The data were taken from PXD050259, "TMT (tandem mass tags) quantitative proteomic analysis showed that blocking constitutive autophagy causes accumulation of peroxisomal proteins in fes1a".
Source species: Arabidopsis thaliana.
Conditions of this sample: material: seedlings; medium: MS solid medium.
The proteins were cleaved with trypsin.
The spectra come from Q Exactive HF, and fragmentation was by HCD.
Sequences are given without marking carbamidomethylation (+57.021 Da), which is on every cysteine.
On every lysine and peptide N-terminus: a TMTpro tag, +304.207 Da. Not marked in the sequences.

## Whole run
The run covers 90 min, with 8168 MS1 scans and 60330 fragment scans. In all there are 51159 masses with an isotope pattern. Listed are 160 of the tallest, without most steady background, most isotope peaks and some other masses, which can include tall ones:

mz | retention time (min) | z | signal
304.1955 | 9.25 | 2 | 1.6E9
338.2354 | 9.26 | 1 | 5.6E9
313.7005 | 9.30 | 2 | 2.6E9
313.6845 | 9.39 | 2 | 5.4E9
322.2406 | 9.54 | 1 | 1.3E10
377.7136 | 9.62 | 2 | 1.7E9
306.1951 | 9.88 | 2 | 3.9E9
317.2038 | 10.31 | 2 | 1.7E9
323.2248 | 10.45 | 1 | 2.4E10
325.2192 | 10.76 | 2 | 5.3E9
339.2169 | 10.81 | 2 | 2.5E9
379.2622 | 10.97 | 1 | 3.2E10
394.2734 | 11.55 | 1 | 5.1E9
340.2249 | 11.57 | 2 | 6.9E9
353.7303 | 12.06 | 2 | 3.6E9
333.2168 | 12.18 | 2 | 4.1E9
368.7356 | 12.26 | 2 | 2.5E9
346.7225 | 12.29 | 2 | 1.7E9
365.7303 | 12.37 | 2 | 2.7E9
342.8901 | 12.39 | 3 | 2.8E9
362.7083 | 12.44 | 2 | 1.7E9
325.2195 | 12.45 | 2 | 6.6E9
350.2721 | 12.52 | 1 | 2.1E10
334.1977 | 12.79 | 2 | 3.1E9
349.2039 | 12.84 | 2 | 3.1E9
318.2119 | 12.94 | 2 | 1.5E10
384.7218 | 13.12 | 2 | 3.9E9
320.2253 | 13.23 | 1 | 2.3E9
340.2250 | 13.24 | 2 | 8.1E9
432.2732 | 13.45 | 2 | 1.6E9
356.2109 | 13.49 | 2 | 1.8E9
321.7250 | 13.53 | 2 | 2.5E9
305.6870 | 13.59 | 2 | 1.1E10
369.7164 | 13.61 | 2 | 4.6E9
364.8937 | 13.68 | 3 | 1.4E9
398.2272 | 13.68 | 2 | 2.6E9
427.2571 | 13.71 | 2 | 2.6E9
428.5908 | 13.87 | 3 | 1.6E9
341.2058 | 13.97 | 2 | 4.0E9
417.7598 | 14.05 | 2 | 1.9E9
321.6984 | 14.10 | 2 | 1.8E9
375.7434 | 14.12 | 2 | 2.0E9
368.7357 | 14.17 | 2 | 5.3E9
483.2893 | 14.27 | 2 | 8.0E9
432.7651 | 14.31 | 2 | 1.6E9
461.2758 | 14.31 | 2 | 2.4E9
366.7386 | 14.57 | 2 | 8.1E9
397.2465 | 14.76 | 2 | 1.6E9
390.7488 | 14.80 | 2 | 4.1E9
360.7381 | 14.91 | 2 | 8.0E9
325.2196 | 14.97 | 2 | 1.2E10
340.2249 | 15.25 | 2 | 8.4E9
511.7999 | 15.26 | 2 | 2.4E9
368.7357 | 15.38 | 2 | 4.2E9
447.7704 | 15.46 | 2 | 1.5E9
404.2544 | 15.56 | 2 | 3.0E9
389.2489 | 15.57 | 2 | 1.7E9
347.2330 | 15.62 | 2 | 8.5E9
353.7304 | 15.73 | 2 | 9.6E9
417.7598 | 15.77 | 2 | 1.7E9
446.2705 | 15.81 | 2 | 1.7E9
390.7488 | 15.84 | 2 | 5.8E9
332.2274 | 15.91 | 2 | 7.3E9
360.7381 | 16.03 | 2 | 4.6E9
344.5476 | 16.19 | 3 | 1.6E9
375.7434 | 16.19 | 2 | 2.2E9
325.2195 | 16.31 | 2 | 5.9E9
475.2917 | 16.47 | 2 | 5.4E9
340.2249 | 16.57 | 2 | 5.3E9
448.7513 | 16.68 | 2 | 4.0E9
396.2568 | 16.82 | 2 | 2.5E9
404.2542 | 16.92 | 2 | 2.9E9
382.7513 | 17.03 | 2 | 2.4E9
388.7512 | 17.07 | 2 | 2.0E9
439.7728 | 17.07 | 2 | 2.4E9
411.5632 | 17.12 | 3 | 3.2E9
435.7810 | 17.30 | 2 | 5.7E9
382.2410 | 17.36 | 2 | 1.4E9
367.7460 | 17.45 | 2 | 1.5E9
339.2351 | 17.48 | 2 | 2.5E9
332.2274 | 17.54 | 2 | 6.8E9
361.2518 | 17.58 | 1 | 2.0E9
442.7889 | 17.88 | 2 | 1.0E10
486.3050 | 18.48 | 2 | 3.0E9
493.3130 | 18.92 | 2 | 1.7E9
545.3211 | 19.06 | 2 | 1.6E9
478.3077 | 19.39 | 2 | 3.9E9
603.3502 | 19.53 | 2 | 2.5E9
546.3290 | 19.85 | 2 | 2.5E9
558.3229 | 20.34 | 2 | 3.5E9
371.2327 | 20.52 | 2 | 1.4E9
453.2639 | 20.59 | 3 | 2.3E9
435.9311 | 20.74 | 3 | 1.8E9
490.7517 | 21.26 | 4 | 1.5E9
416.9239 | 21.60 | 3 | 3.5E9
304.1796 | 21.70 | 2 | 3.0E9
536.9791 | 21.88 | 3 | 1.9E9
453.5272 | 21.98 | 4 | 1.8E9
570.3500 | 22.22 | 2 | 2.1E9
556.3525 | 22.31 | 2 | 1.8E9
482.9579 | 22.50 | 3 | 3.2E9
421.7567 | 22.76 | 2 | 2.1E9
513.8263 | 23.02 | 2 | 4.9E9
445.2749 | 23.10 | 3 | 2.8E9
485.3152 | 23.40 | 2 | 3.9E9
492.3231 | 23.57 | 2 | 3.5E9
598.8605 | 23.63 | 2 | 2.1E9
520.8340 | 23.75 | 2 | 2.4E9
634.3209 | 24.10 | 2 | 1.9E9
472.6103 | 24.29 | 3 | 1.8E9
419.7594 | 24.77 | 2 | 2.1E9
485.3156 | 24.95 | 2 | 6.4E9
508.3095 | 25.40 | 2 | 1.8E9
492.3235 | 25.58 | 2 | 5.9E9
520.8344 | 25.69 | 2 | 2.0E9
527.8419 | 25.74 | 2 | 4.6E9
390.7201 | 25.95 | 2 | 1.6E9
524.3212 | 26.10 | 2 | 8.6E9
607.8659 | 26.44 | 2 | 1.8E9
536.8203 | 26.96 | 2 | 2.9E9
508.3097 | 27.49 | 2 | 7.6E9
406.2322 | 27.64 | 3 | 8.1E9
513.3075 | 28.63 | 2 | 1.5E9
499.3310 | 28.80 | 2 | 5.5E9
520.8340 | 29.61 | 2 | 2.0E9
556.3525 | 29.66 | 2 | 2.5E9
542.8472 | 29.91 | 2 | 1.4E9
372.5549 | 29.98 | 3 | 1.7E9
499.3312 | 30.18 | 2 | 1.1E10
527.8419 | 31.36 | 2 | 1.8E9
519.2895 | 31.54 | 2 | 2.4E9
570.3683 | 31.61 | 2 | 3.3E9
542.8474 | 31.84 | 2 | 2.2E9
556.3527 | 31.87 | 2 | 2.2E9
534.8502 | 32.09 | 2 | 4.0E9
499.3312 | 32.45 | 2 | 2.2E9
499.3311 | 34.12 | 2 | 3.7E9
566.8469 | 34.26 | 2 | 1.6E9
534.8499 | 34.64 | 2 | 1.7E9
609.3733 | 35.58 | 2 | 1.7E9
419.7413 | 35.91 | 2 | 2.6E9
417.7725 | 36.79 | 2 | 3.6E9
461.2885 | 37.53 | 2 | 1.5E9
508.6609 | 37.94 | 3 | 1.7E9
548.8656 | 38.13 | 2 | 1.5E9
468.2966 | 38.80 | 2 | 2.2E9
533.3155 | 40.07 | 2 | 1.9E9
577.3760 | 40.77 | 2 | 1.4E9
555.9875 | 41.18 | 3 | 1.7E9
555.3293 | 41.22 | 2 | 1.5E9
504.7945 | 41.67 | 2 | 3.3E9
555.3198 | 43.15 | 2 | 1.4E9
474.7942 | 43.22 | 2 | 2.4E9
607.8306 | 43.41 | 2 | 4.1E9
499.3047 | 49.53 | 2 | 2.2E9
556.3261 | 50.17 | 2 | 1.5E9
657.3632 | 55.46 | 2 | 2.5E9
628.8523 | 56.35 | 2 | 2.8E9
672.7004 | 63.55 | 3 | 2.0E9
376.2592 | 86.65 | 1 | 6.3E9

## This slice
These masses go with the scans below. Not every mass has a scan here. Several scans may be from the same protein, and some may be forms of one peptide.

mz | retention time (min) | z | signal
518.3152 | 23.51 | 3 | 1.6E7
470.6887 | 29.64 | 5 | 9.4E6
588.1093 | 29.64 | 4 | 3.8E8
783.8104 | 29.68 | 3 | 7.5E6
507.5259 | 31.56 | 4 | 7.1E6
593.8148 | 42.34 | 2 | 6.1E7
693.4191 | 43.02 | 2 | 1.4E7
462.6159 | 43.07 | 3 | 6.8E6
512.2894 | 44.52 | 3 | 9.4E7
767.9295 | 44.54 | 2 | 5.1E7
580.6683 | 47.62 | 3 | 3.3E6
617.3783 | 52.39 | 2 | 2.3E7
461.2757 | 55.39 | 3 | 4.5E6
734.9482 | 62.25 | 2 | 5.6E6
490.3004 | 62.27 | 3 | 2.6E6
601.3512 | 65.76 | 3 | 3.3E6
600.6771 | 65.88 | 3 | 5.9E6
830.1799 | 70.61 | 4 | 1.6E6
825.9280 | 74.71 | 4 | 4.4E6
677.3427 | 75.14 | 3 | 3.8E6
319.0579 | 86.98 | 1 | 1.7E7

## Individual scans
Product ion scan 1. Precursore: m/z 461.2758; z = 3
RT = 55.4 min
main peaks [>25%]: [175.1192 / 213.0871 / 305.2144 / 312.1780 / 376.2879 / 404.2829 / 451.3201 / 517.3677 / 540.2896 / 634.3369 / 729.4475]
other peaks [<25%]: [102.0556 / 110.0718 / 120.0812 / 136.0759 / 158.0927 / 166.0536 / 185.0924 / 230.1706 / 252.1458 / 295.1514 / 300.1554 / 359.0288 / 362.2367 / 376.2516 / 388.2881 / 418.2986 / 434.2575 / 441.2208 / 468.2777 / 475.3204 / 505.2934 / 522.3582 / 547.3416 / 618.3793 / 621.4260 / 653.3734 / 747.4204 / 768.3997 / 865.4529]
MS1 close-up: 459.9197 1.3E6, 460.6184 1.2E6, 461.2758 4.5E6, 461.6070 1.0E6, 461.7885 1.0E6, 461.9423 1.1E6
Proposed sequence: VLPDIVEHR
Probability correct: 99%
From: Uncharacterized protein At3g06530 (At3g06530, Q9C8Z4)
Peak identities:
102.06  immonium E
110.07  immonium H
158.09  y1-NH3
175.12  y1
185.09  internal PD-CO
213.09  internal PD
295.15  y2-NH3
305.21  whole tag
312.18  y2
376.29  a1
404.28  b1
441.22  y3
517.37  b2
540.29  y4
653.37  y5
729.45  b4
768.40  y6
865.45  y7

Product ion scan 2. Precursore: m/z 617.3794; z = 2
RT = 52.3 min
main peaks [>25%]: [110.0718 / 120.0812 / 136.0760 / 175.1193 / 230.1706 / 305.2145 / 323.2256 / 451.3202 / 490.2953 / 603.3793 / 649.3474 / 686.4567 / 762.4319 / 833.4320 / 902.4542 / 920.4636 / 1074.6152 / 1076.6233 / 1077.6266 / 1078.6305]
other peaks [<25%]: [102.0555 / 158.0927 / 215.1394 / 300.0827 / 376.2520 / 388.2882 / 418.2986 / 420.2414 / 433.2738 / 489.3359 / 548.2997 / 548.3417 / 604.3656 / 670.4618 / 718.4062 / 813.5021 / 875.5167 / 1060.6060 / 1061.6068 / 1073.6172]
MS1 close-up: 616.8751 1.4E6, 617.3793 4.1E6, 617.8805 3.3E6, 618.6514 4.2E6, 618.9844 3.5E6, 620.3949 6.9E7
Proposed sequence: QDTIIAIR
Probability correct: 99%
From: Galactokinase (GAL1, Q9SEE5)
Peak identities:
158.09  y1-NH3
175.12  y1
305.21  whole tag
433.27  b1
548.30  b2
649.35  b3
686.46  y6
762.43  b4
875.52  b5

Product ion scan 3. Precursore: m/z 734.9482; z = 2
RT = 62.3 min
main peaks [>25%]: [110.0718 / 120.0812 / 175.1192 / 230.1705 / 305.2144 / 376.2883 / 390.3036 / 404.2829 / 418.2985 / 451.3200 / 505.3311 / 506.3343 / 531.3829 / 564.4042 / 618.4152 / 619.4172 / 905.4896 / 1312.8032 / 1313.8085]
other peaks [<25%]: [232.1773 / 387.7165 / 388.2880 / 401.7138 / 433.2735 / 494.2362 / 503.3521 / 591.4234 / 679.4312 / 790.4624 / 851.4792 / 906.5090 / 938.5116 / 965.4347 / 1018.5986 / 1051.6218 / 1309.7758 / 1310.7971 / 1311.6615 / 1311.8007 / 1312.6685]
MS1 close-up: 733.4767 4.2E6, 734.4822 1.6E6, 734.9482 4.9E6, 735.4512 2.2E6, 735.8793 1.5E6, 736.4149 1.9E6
Proposed sequence: LLSGDDIK
Probability correct: 99%
From: ARM repeat superfamily protein (At2g26780, F4IVJ8)
Peak identities:
305.21  whole tag
390.30  a1
418.30  b1
451.32  y1
531.38  b2
564.40  y2
618.42  b3
679.43  y3
790.46  b5
851.48  y5
905.49  b6
938.51  y6

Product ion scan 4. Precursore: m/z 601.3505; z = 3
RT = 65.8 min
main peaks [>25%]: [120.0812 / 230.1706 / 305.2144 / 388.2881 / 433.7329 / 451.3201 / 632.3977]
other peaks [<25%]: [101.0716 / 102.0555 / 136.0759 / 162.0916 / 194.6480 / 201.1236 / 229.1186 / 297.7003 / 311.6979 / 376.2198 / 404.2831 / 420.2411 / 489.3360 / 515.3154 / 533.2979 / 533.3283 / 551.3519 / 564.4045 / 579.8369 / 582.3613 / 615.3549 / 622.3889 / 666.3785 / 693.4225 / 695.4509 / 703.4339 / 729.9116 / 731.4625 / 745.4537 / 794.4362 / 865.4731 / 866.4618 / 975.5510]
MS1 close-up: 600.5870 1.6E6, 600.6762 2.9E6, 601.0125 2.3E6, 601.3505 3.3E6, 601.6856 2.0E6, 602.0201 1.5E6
Proposed sequence: VFDQALEGGGAK via the M+2 peak
Probability correct: 90%
From: Protein kinase domain-containing protein (At3g24190, A0A384KHA5)
Peak identities:
101.07  immonium Q
102.06  immonium E
120.08  immonium F
305.21  whole tag
404.28  b1
451.32  y1
551.35  b2
666.38  b3
693.42  y5
794.44  b4
865.47  b5

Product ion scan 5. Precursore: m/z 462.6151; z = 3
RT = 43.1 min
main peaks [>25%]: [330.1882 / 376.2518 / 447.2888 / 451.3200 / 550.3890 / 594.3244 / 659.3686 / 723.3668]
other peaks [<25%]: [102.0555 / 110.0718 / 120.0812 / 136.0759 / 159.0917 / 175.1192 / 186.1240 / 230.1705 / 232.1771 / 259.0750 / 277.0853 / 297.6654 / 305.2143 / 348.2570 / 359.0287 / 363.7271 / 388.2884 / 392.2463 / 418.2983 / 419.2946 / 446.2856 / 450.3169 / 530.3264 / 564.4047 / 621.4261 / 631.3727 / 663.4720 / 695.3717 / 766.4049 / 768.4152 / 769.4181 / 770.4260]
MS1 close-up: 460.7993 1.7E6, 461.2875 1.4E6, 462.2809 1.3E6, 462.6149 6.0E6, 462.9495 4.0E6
Proposed sequence: AAM(+15.99)ELVK
Probability correct: 99%
From: Large ribosomal subunit protein eL13x (RPL13D, Q9FF90) (or a close relative)
Peak identities:
102.06  immonium E
259.08  internal M(+15.99)E-H2O
277.09  internal M(+15.99)E
305.21  whole tag
348.26  a1
376.25  b1
419.29  a2
447.29  b2
451.32  y1
530.33  b3-CH4SO
550.39  y2
594.32  b3
659.37  b4-CH4SO
663.47  y3
695.37  a4
723.37  b4

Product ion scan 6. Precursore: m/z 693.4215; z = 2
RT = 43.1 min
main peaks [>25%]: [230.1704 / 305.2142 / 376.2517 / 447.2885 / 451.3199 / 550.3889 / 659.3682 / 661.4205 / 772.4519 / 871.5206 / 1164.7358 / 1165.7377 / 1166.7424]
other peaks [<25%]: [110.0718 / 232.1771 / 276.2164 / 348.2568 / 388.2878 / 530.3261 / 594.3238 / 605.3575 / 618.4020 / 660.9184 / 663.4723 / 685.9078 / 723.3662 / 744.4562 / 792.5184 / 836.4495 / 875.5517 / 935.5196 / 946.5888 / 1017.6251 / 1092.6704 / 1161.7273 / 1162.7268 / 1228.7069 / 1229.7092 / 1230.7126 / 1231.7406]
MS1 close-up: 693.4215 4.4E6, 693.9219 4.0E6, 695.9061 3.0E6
The same neutral mass as scan 5, in a different charge state and at about the same time. Recurring here: that scan's b1, b2, b3, b4, y1, y2 and y3.
Proposed sequence: AAM(+15.99)ELVK
Probability correct: 99%
From: Large ribosomal subunit protein eL13x (RPL13D, Q9FF90) (or a close relative)
Peak identities:
305.21  whole tag
348.26  a1
376.25  b1
447.29  b2
451.32  y1
530.33  b3-CH4SO
550.39  y2
594.32  b3
659.37  b4-CH4SO
661.42  precursor-CH4SO++
663.47  y3
723.37  b4
772.45  b5-CH4SO
792.52  y4
836.45  b5
871.52  b6-CH4SO
875.55  y5-CH4SO
935.52  b6
946.59  y6-CH4SO

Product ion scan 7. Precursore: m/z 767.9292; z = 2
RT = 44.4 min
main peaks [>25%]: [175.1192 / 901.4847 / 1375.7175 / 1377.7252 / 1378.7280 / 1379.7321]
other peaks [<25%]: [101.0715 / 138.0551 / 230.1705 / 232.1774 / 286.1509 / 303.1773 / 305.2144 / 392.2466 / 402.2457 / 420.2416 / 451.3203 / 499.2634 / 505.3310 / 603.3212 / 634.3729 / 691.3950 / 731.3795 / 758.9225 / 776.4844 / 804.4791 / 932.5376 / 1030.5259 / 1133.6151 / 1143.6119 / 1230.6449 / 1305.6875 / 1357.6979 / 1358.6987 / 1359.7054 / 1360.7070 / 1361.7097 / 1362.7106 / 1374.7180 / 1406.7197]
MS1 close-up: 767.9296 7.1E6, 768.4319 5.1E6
Proposed sequence: SLEGLQSNVQR
Probability correct: 99%
From: Large ribosomal subunit protein eL13x (RPL13D, Q9FF90)
Peak identities:
101.07  immonium Q
175.12  y1
286.15  y2-NH3
303.18  y2
305.21  whole tag
392.25  b1
402.25  y3
499.26  y4-NH3
505.33  b2
603.32  y5
634.37  b3
691.40  b4
731.38  y6
758.92  precursor-H2O++
776.48  a5
804.48  b5
901.48  y8
932.54  b6
1030.53  y9
1133.62  b8
1143.61  y10

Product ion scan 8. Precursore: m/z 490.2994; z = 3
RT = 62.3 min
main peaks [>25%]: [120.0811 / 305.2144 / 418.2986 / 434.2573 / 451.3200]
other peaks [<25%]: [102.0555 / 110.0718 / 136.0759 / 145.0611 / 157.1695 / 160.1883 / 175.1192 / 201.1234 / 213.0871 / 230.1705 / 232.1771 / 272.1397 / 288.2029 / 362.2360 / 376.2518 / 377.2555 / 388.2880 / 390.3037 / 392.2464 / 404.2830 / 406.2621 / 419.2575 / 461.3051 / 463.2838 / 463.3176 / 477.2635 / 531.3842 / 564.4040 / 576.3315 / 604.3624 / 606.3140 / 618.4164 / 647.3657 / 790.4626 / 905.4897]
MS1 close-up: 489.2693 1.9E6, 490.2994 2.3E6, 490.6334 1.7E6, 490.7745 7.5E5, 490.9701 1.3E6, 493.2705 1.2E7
The same neutral mass as scan 3, at another charge and at about the same time. Shared peaks include that scan's b1, b2, b3, b5, b6, y1 and y2.
Proposed sequence: LLSGDDIK
Probability correct: 99%
From: ARM repeat superfamily protein (At2g26780, F4IVJ8)
Peak identities:
305.21  whole tag
390.30  a1
418.30  b1
451.32  y1
531.38  b2
564.40  y2
618.42  b3
790.46  b5
905.49  b6

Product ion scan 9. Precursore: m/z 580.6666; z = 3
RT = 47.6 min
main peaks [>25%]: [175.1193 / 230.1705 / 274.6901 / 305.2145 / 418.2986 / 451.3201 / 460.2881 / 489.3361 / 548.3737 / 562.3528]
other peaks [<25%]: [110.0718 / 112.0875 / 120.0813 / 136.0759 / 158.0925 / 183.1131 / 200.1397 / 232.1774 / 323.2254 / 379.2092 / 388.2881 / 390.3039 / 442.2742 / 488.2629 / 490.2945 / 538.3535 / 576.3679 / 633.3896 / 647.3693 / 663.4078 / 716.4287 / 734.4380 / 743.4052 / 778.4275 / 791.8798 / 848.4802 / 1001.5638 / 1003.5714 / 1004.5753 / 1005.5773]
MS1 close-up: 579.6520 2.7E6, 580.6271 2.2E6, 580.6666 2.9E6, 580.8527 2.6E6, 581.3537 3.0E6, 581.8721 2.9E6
Proposed sequence: IASGTNLDDPK via the M+1 peak
Probability correct: 99%
From: ARM repeat superfamily protein (At2g26780, F4IVJ8)
Peak identities:
274.69  y2++
305.21  whole tag
390.30  a1
418.30  b1
451.32  y1
489.34  b2
548.37  y2
576.37  b3
633.39  b4
716.43  b5-H2O
734.44  b5
778.43  y4
848.48  b6

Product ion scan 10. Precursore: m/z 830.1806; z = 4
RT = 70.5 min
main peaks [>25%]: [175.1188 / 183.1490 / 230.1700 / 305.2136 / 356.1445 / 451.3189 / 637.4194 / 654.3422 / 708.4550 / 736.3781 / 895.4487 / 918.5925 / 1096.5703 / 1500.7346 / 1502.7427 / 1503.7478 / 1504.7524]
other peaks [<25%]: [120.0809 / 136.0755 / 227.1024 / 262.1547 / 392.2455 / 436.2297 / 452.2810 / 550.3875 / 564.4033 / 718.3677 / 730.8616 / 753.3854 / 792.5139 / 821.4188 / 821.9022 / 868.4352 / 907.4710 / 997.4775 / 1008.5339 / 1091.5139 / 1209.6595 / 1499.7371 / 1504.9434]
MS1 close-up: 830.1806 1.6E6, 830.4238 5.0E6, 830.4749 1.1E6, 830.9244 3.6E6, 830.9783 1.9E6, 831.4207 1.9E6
Proposed sequence: AGDSTPEELANATQVQGDYM(+15.99)PIASVK via the M+1 peak
Probability correct: 85%
From: Large ribosomal subunit protein eL13x (RPL13D, Q9FF90)
Peak identities:
136.08  immonium Y
305.21  whole tag
356.14  internal PEE
451.32  y1
550.39  y2
637.42  y3
708.46  y4
718.37  b5-H2O
736.38  b5
918.59  y6
1091.51  b8

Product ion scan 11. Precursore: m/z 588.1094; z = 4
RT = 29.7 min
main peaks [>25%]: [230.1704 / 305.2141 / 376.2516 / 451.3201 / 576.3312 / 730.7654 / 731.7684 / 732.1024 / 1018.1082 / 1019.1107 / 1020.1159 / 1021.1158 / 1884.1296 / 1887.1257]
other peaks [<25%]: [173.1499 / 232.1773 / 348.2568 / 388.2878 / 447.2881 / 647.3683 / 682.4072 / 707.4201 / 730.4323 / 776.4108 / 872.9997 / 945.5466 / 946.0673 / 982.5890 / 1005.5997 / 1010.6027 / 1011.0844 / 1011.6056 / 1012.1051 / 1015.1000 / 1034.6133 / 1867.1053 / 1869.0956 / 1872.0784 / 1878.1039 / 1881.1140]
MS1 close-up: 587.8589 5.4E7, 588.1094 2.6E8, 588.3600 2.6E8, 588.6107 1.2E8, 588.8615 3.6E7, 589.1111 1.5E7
Proposed sequence: AAEAEKEEKK
Probability correct: 99%
From: Large ribosomal subunit protein eL13x (RPL13D, Q9FF90) (or a close relative)
Peak identities:
305.21  whole tag
348.26  a1
376.25  b1
447.29  b2
451.32  y1
576.33  b3
647.37  b4
776.41  b5

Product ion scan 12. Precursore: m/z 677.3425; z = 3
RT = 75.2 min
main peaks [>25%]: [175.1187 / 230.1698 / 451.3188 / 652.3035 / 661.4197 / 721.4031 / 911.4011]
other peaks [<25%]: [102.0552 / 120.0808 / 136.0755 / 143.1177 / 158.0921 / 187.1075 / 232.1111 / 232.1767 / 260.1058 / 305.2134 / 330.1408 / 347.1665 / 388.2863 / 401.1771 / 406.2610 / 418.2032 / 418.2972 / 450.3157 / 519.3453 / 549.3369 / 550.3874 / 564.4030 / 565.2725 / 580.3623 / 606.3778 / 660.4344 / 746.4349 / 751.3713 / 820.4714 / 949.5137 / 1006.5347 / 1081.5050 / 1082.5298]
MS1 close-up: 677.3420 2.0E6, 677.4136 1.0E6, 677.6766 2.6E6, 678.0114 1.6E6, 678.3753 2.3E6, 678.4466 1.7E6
Proposed sequence: TLSDVEGLCVSFAGDR
Probability correct: 99%
From: Galactokinase (GAL1, Q9SEE5)
Peak identities:
102.06  immonium E
120.08  immonium F
158.09  y1-NH3
175.12  y1
187.11  internal VS
232.11  internal CV-CO
260.11  internal CV
305.21  whole tag
330.14  y3-NH3
347.17  y3
401.18  y4-NH3
406.26  b1
418.20  y4
519.35  b2
565.27  y5
606.38  b3
652.30  y6
721.40  b4
751.37  y7
820.47  b5
911.40  y8
949.51  b6
1006.53  b7
1081.51  y10

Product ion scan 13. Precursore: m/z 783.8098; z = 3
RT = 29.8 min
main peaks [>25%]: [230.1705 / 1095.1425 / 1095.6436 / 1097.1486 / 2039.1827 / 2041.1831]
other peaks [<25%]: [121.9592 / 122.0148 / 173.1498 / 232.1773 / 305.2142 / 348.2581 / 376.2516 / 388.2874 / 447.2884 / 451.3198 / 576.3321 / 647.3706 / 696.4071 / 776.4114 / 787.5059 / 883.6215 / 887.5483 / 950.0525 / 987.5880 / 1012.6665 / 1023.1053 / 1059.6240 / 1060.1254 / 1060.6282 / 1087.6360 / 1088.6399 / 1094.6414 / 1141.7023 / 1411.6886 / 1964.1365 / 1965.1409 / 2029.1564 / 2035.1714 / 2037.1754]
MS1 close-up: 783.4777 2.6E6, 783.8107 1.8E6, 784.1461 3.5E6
Same neutral mass as scan 11, in a different charge state and at about the same time. Shared peaks include scan 11's b1, b2, b3, b4, b5 and y1.
Proposed sequence: AAEAEKEEKK
Probability correct: 99%
From: Large ribosomal subunit protein eL13x (RPL13D, Q9FF90) (or a close relative)
Peak identities:
305.21  whole tag
348.26  a1
376.25  b1
447.29  b2
451.32  y1
576.33  b3
647.37  b4
776.41  b5
787.51  y5++
883.62  y2
887.55  y7++
950.05  b9++
987.59  y9++
1012.67  y3
1141.70  y4

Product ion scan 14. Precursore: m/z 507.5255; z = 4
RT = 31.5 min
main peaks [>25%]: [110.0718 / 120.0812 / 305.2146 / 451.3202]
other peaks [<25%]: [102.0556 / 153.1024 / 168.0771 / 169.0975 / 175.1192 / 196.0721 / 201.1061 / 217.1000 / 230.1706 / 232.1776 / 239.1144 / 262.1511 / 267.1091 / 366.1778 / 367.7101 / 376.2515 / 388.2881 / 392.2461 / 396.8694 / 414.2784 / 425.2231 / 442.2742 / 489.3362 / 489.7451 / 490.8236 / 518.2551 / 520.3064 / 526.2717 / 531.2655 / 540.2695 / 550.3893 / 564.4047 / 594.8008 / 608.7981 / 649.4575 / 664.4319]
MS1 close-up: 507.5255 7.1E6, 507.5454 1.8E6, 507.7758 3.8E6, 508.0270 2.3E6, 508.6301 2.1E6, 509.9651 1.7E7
Proposed sequence: GRTDDETHFNVK
Probability correct: 99%
From: Protein BOLA1, chloroplastic (BOLA1, Q682I1)
Peak identities:
102.06  immonium E
110.07  immonium H
120.08  immonium F
239.11  internal TH
305.21  whole tag
367.71  b4++
425.22  b5++
451.32  y1
489.75  b6++
531.27  b7-H2O++
540.27  b7++
550.39  y2
608.80  b8++
664.43  y3

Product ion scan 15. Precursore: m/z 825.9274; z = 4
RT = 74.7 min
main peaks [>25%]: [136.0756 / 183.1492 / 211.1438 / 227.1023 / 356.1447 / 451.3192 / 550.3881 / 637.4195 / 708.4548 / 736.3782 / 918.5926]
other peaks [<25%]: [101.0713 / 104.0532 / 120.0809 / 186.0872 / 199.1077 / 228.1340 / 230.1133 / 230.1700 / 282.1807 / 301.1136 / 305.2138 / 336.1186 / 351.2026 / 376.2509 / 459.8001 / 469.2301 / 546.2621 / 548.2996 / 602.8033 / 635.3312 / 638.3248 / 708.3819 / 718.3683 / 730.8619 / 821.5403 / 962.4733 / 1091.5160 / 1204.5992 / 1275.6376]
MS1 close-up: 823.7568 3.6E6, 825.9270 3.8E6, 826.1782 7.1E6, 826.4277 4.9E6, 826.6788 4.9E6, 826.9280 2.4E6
Proposed sequence: AGDSTPEELANATQVQGDYMPIASVK
Probability correct: 99%
From: Large ribosomal subunit protein eL13x (RPL13D, Q9FF90)
Peak identities:
101.07  immonium Q
104.05  immonium M
136.08  immonium Y
183.15  internal PI-CO
186.09  internal AN
199.11  internal TP
211.14  internal PI
227.10  internal PE
228.13  internal QV
230.11  internal TQ
282.18  internal PIA
301.11  internal QGD
305.21  whole tag
336.12  internal GDY
356.14  internal PEE
376.25  b1
451.32  y1
459.80  y6++
469.23  internal PEEL
548.30  b3
550.39  y2
635.33  b4
637.42  y3
708.38  a5
708.45  y4
718.37  b5-H2O
736.38  b5
821.54  y5
918.59  y6
962.47  b7
1091.52  b8
1204.60  b9
1275.64  b10

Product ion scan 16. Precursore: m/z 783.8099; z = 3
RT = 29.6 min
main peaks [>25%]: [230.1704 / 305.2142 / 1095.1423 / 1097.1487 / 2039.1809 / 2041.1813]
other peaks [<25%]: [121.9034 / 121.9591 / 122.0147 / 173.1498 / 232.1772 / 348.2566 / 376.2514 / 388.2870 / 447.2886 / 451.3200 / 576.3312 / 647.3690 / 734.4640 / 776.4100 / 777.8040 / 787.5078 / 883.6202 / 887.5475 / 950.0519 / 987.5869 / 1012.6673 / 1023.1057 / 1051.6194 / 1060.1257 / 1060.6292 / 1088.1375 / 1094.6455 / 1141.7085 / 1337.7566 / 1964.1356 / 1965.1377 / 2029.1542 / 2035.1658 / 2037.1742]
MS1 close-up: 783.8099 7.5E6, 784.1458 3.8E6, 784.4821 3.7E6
The same precursor as scan 13 and at about the same time. Recurring here: scan 13's b9++, y1, y2, y3, y4, y5++, y7++ and y9++.
Proposed sequence: AAEAEKEEKK
Probability correct: 99%
From: Large ribosomal subunit protein eL13x (RPL13D, Q9FF90) (or a close relative)
Peak identities:
305.21  whole tag
348.26  a1
376.25  b1
447.29  b2
451.32  y1
576.33  b3
647.37  b4
776.41  b5
777.80  precursor-H2O+++
787.51  y5++
883.62  y2
887.55  y7++
950.05  b9++
987.59  y9++
1012.67  y3
1141.71  y4
1337.76  b7

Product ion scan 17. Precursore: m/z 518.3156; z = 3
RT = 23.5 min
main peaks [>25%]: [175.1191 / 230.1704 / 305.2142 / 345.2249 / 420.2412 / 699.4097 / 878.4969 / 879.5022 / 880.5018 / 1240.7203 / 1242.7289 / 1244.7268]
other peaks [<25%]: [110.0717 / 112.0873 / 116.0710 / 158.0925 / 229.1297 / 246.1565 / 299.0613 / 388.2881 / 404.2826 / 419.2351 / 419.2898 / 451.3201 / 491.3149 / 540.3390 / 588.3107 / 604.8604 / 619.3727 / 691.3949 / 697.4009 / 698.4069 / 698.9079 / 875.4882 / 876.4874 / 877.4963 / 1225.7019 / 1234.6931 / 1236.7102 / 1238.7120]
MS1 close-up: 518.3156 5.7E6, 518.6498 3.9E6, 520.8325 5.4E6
Proposed sequence: VKENEVAR
Probability correct: 99%
From: Protein kinase domain-containing protein (At3g24190, A0A384KHA5)
Peak identities:
112.09  immonium R-NH3
158.09  y1-NH3
175.12  y1
229.13  y2-NH3
246.16  y2
305.21  whole tag
345.22  y3
404.28  b1
540.34  b4++
588.31  y5
604.86  b5++

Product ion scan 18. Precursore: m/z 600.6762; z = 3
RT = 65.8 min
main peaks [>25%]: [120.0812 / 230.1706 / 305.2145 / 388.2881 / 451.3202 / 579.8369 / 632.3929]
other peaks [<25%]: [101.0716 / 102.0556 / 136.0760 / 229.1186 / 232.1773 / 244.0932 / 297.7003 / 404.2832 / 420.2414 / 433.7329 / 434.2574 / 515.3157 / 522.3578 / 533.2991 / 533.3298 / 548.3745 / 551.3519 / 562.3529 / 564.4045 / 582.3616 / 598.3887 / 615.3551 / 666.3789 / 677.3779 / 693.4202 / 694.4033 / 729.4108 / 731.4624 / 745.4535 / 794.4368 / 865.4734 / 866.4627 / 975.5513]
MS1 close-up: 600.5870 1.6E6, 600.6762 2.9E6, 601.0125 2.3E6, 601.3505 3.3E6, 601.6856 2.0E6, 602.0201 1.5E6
Proposed sequence: VFDQALEGGGAK
Probability correct: 99%
From: Protein kinase domain-containing protein (At3g24190, A0A384KHA5)
Peak identities:
101.07  immonium Q
102.06  immonium E
120.08  immonium F
244.09  internal EGG
305.21  whole tag
404.28  b1
451.32  y1
522.36  y2
551.35  b2
562.35  y3-NH3
666.38  b3
693.42  y5
794.44  b4
865.47  b5

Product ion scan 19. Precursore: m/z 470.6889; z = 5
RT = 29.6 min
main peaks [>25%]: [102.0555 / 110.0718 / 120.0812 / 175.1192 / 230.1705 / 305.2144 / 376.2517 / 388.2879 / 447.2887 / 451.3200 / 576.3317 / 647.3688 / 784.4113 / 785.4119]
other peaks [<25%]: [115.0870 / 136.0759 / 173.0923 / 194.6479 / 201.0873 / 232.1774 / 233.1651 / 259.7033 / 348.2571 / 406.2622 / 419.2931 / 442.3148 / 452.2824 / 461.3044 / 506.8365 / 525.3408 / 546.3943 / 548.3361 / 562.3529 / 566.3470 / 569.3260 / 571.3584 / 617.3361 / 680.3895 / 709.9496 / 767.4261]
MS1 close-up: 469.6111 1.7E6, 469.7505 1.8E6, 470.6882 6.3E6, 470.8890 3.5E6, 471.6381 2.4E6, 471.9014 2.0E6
Same neutral mass as scan 16, in a different charge state and at about the same time. The peaks in common include scan 16's b1, b2, b3, b4 and y1.
Proposed sequence: AAEAEKEEKK
Probability correct: 99%
From: Large ribosomal subunit protein eL13x (RPL13D, Q9FF90) (or a close relative)
Peak identities:
102.06  immonium E
173.09  internal AE-CO
201.09  internal AE
305.21  whole tag
348.26  a1
376.25  b1
419.29  a2
442.31  y2++
447.29  b2
451.32  y1
506.84  y3++
525.34  y5+++
548.34  a3
562.35  y4-H2O++
571.36  y4++
576.33  b3
647.37  b4

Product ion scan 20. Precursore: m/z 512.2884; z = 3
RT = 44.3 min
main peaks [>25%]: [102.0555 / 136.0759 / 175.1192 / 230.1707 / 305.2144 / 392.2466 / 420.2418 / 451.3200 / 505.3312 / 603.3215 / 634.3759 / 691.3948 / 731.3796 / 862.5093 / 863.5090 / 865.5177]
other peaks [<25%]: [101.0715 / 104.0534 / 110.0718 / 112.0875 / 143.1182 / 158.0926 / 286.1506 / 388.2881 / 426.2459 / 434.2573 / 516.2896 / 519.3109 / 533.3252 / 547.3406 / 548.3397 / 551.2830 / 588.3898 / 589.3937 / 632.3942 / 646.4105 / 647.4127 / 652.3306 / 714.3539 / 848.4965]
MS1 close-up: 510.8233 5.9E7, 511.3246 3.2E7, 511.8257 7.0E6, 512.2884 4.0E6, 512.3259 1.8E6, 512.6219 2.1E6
The same neutral mass as scan 7, at another charge and at about the same time. The peaks in common include that scan's b1, b2, b3, b4, y1, y5 and y6.
Proposed sequence: SLEGLQSNVQR
Probability correct: 99%
From: Large ribosomal subunit protein eL13x (RPL13D, Q9FF90)
Peak identities:
101.07  immonium Q
102.06  immonium E
112.09  immonium R-NH3
158.09  y1-NH3
175.12  y1
286.15  y2-NH3
305.21  whole tag
392.25  b1
505.33  b2
516.29  y4
603.32  y5
634.38  b3
691.39  b4
714.35  y6-NH3
731.38  y6

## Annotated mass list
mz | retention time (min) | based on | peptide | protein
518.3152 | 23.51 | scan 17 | VKENEVAR | Protein kinase domain-containing protein (A0A384KHA5)
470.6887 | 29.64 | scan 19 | AAEAEKEEKK | RPL13D (or a close relative)
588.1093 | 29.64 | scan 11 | AAEAEKEEKK | RPL13D (or a close relative)
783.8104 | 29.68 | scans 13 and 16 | AAEAEKEEKK | RPL13D (or a close relative)
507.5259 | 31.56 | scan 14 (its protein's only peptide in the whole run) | GRTDDETHFNVK | BOLA1 (rests on one peptide)
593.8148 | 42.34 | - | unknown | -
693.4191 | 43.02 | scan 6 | AAM(+15.99)ELVK | RPL13D (or a close relative)
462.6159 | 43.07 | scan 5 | AAM(+15.99)ELVK | RPL13D (or a close relative)
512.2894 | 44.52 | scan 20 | SLEGLQSNVQR | RPL13D
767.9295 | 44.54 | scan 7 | SLEGLQSNVQR | RPL13D
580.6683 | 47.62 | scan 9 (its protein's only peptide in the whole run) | IASGTNLDDPK via the M+1 peak | ARM repeat superfamily protein (F4IVJ8) (rests on one peptide)
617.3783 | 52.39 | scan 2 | QDTIIAIR | GAL1
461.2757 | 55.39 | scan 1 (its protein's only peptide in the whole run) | VLPDIVEHR | At3g06530 (rests on one peptide)
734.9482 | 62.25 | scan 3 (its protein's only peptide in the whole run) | LLSGDDIK | ARM repeat superfamily protein (F4IVJ8) (rests on one peptide)
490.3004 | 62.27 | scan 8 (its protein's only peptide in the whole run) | LLSGDDIK | ARM repeat superfamily protein (F4IVJ8) (rests on one peptide)
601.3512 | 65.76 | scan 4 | VFDQALEGGGAK via the M+2 peak | Protein kinase domain-containing protein (A0A384KHA5)
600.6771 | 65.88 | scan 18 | VFDQALEGGGAK | Protein kinase domain-containing protein (A0A384KHA5)
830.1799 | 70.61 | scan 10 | AGDSTPEELANATQVQGDYM(+15.99)PIASVK via the M+1 peak | RPL13D
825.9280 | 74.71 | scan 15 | AGDSTPEELANATQVQGDYMPIASVK | RPL13D
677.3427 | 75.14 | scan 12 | TLSDVEGLCVSFAGDR | GAL1
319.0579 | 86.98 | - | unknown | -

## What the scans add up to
- Scans 2 and 12: 2 peptides of Galactokinase (GAL1, Q9SEE5). These scans cover residues 78-85 and 293-308 of its 496 residues.
- Scans 3, 8 and 9: 2 peptides of ARM repeat superfamily protein (At2g26780, F4IVJ8). These scans cover residues 267-277 and 803-810 of its 1826 residues.
- Scans 4, 17 and 18: 2 peptides of Protein kinase domain-containing protein (At3g24190, A0A384KHA5). These scans cover residues 184-191 and 493-504 of its 793 residues.
- Scans 5, 6, 7, 10, 11, 13, 15, 16, 19 and 20: 4 peptides of Large ribosomal subunit protein eL13x (RPL13D, Q9FF90). These scans cover residues 104-114, 134-166 and 197-206 of its 206 residues. 2 of the peptides could also come from a close relative.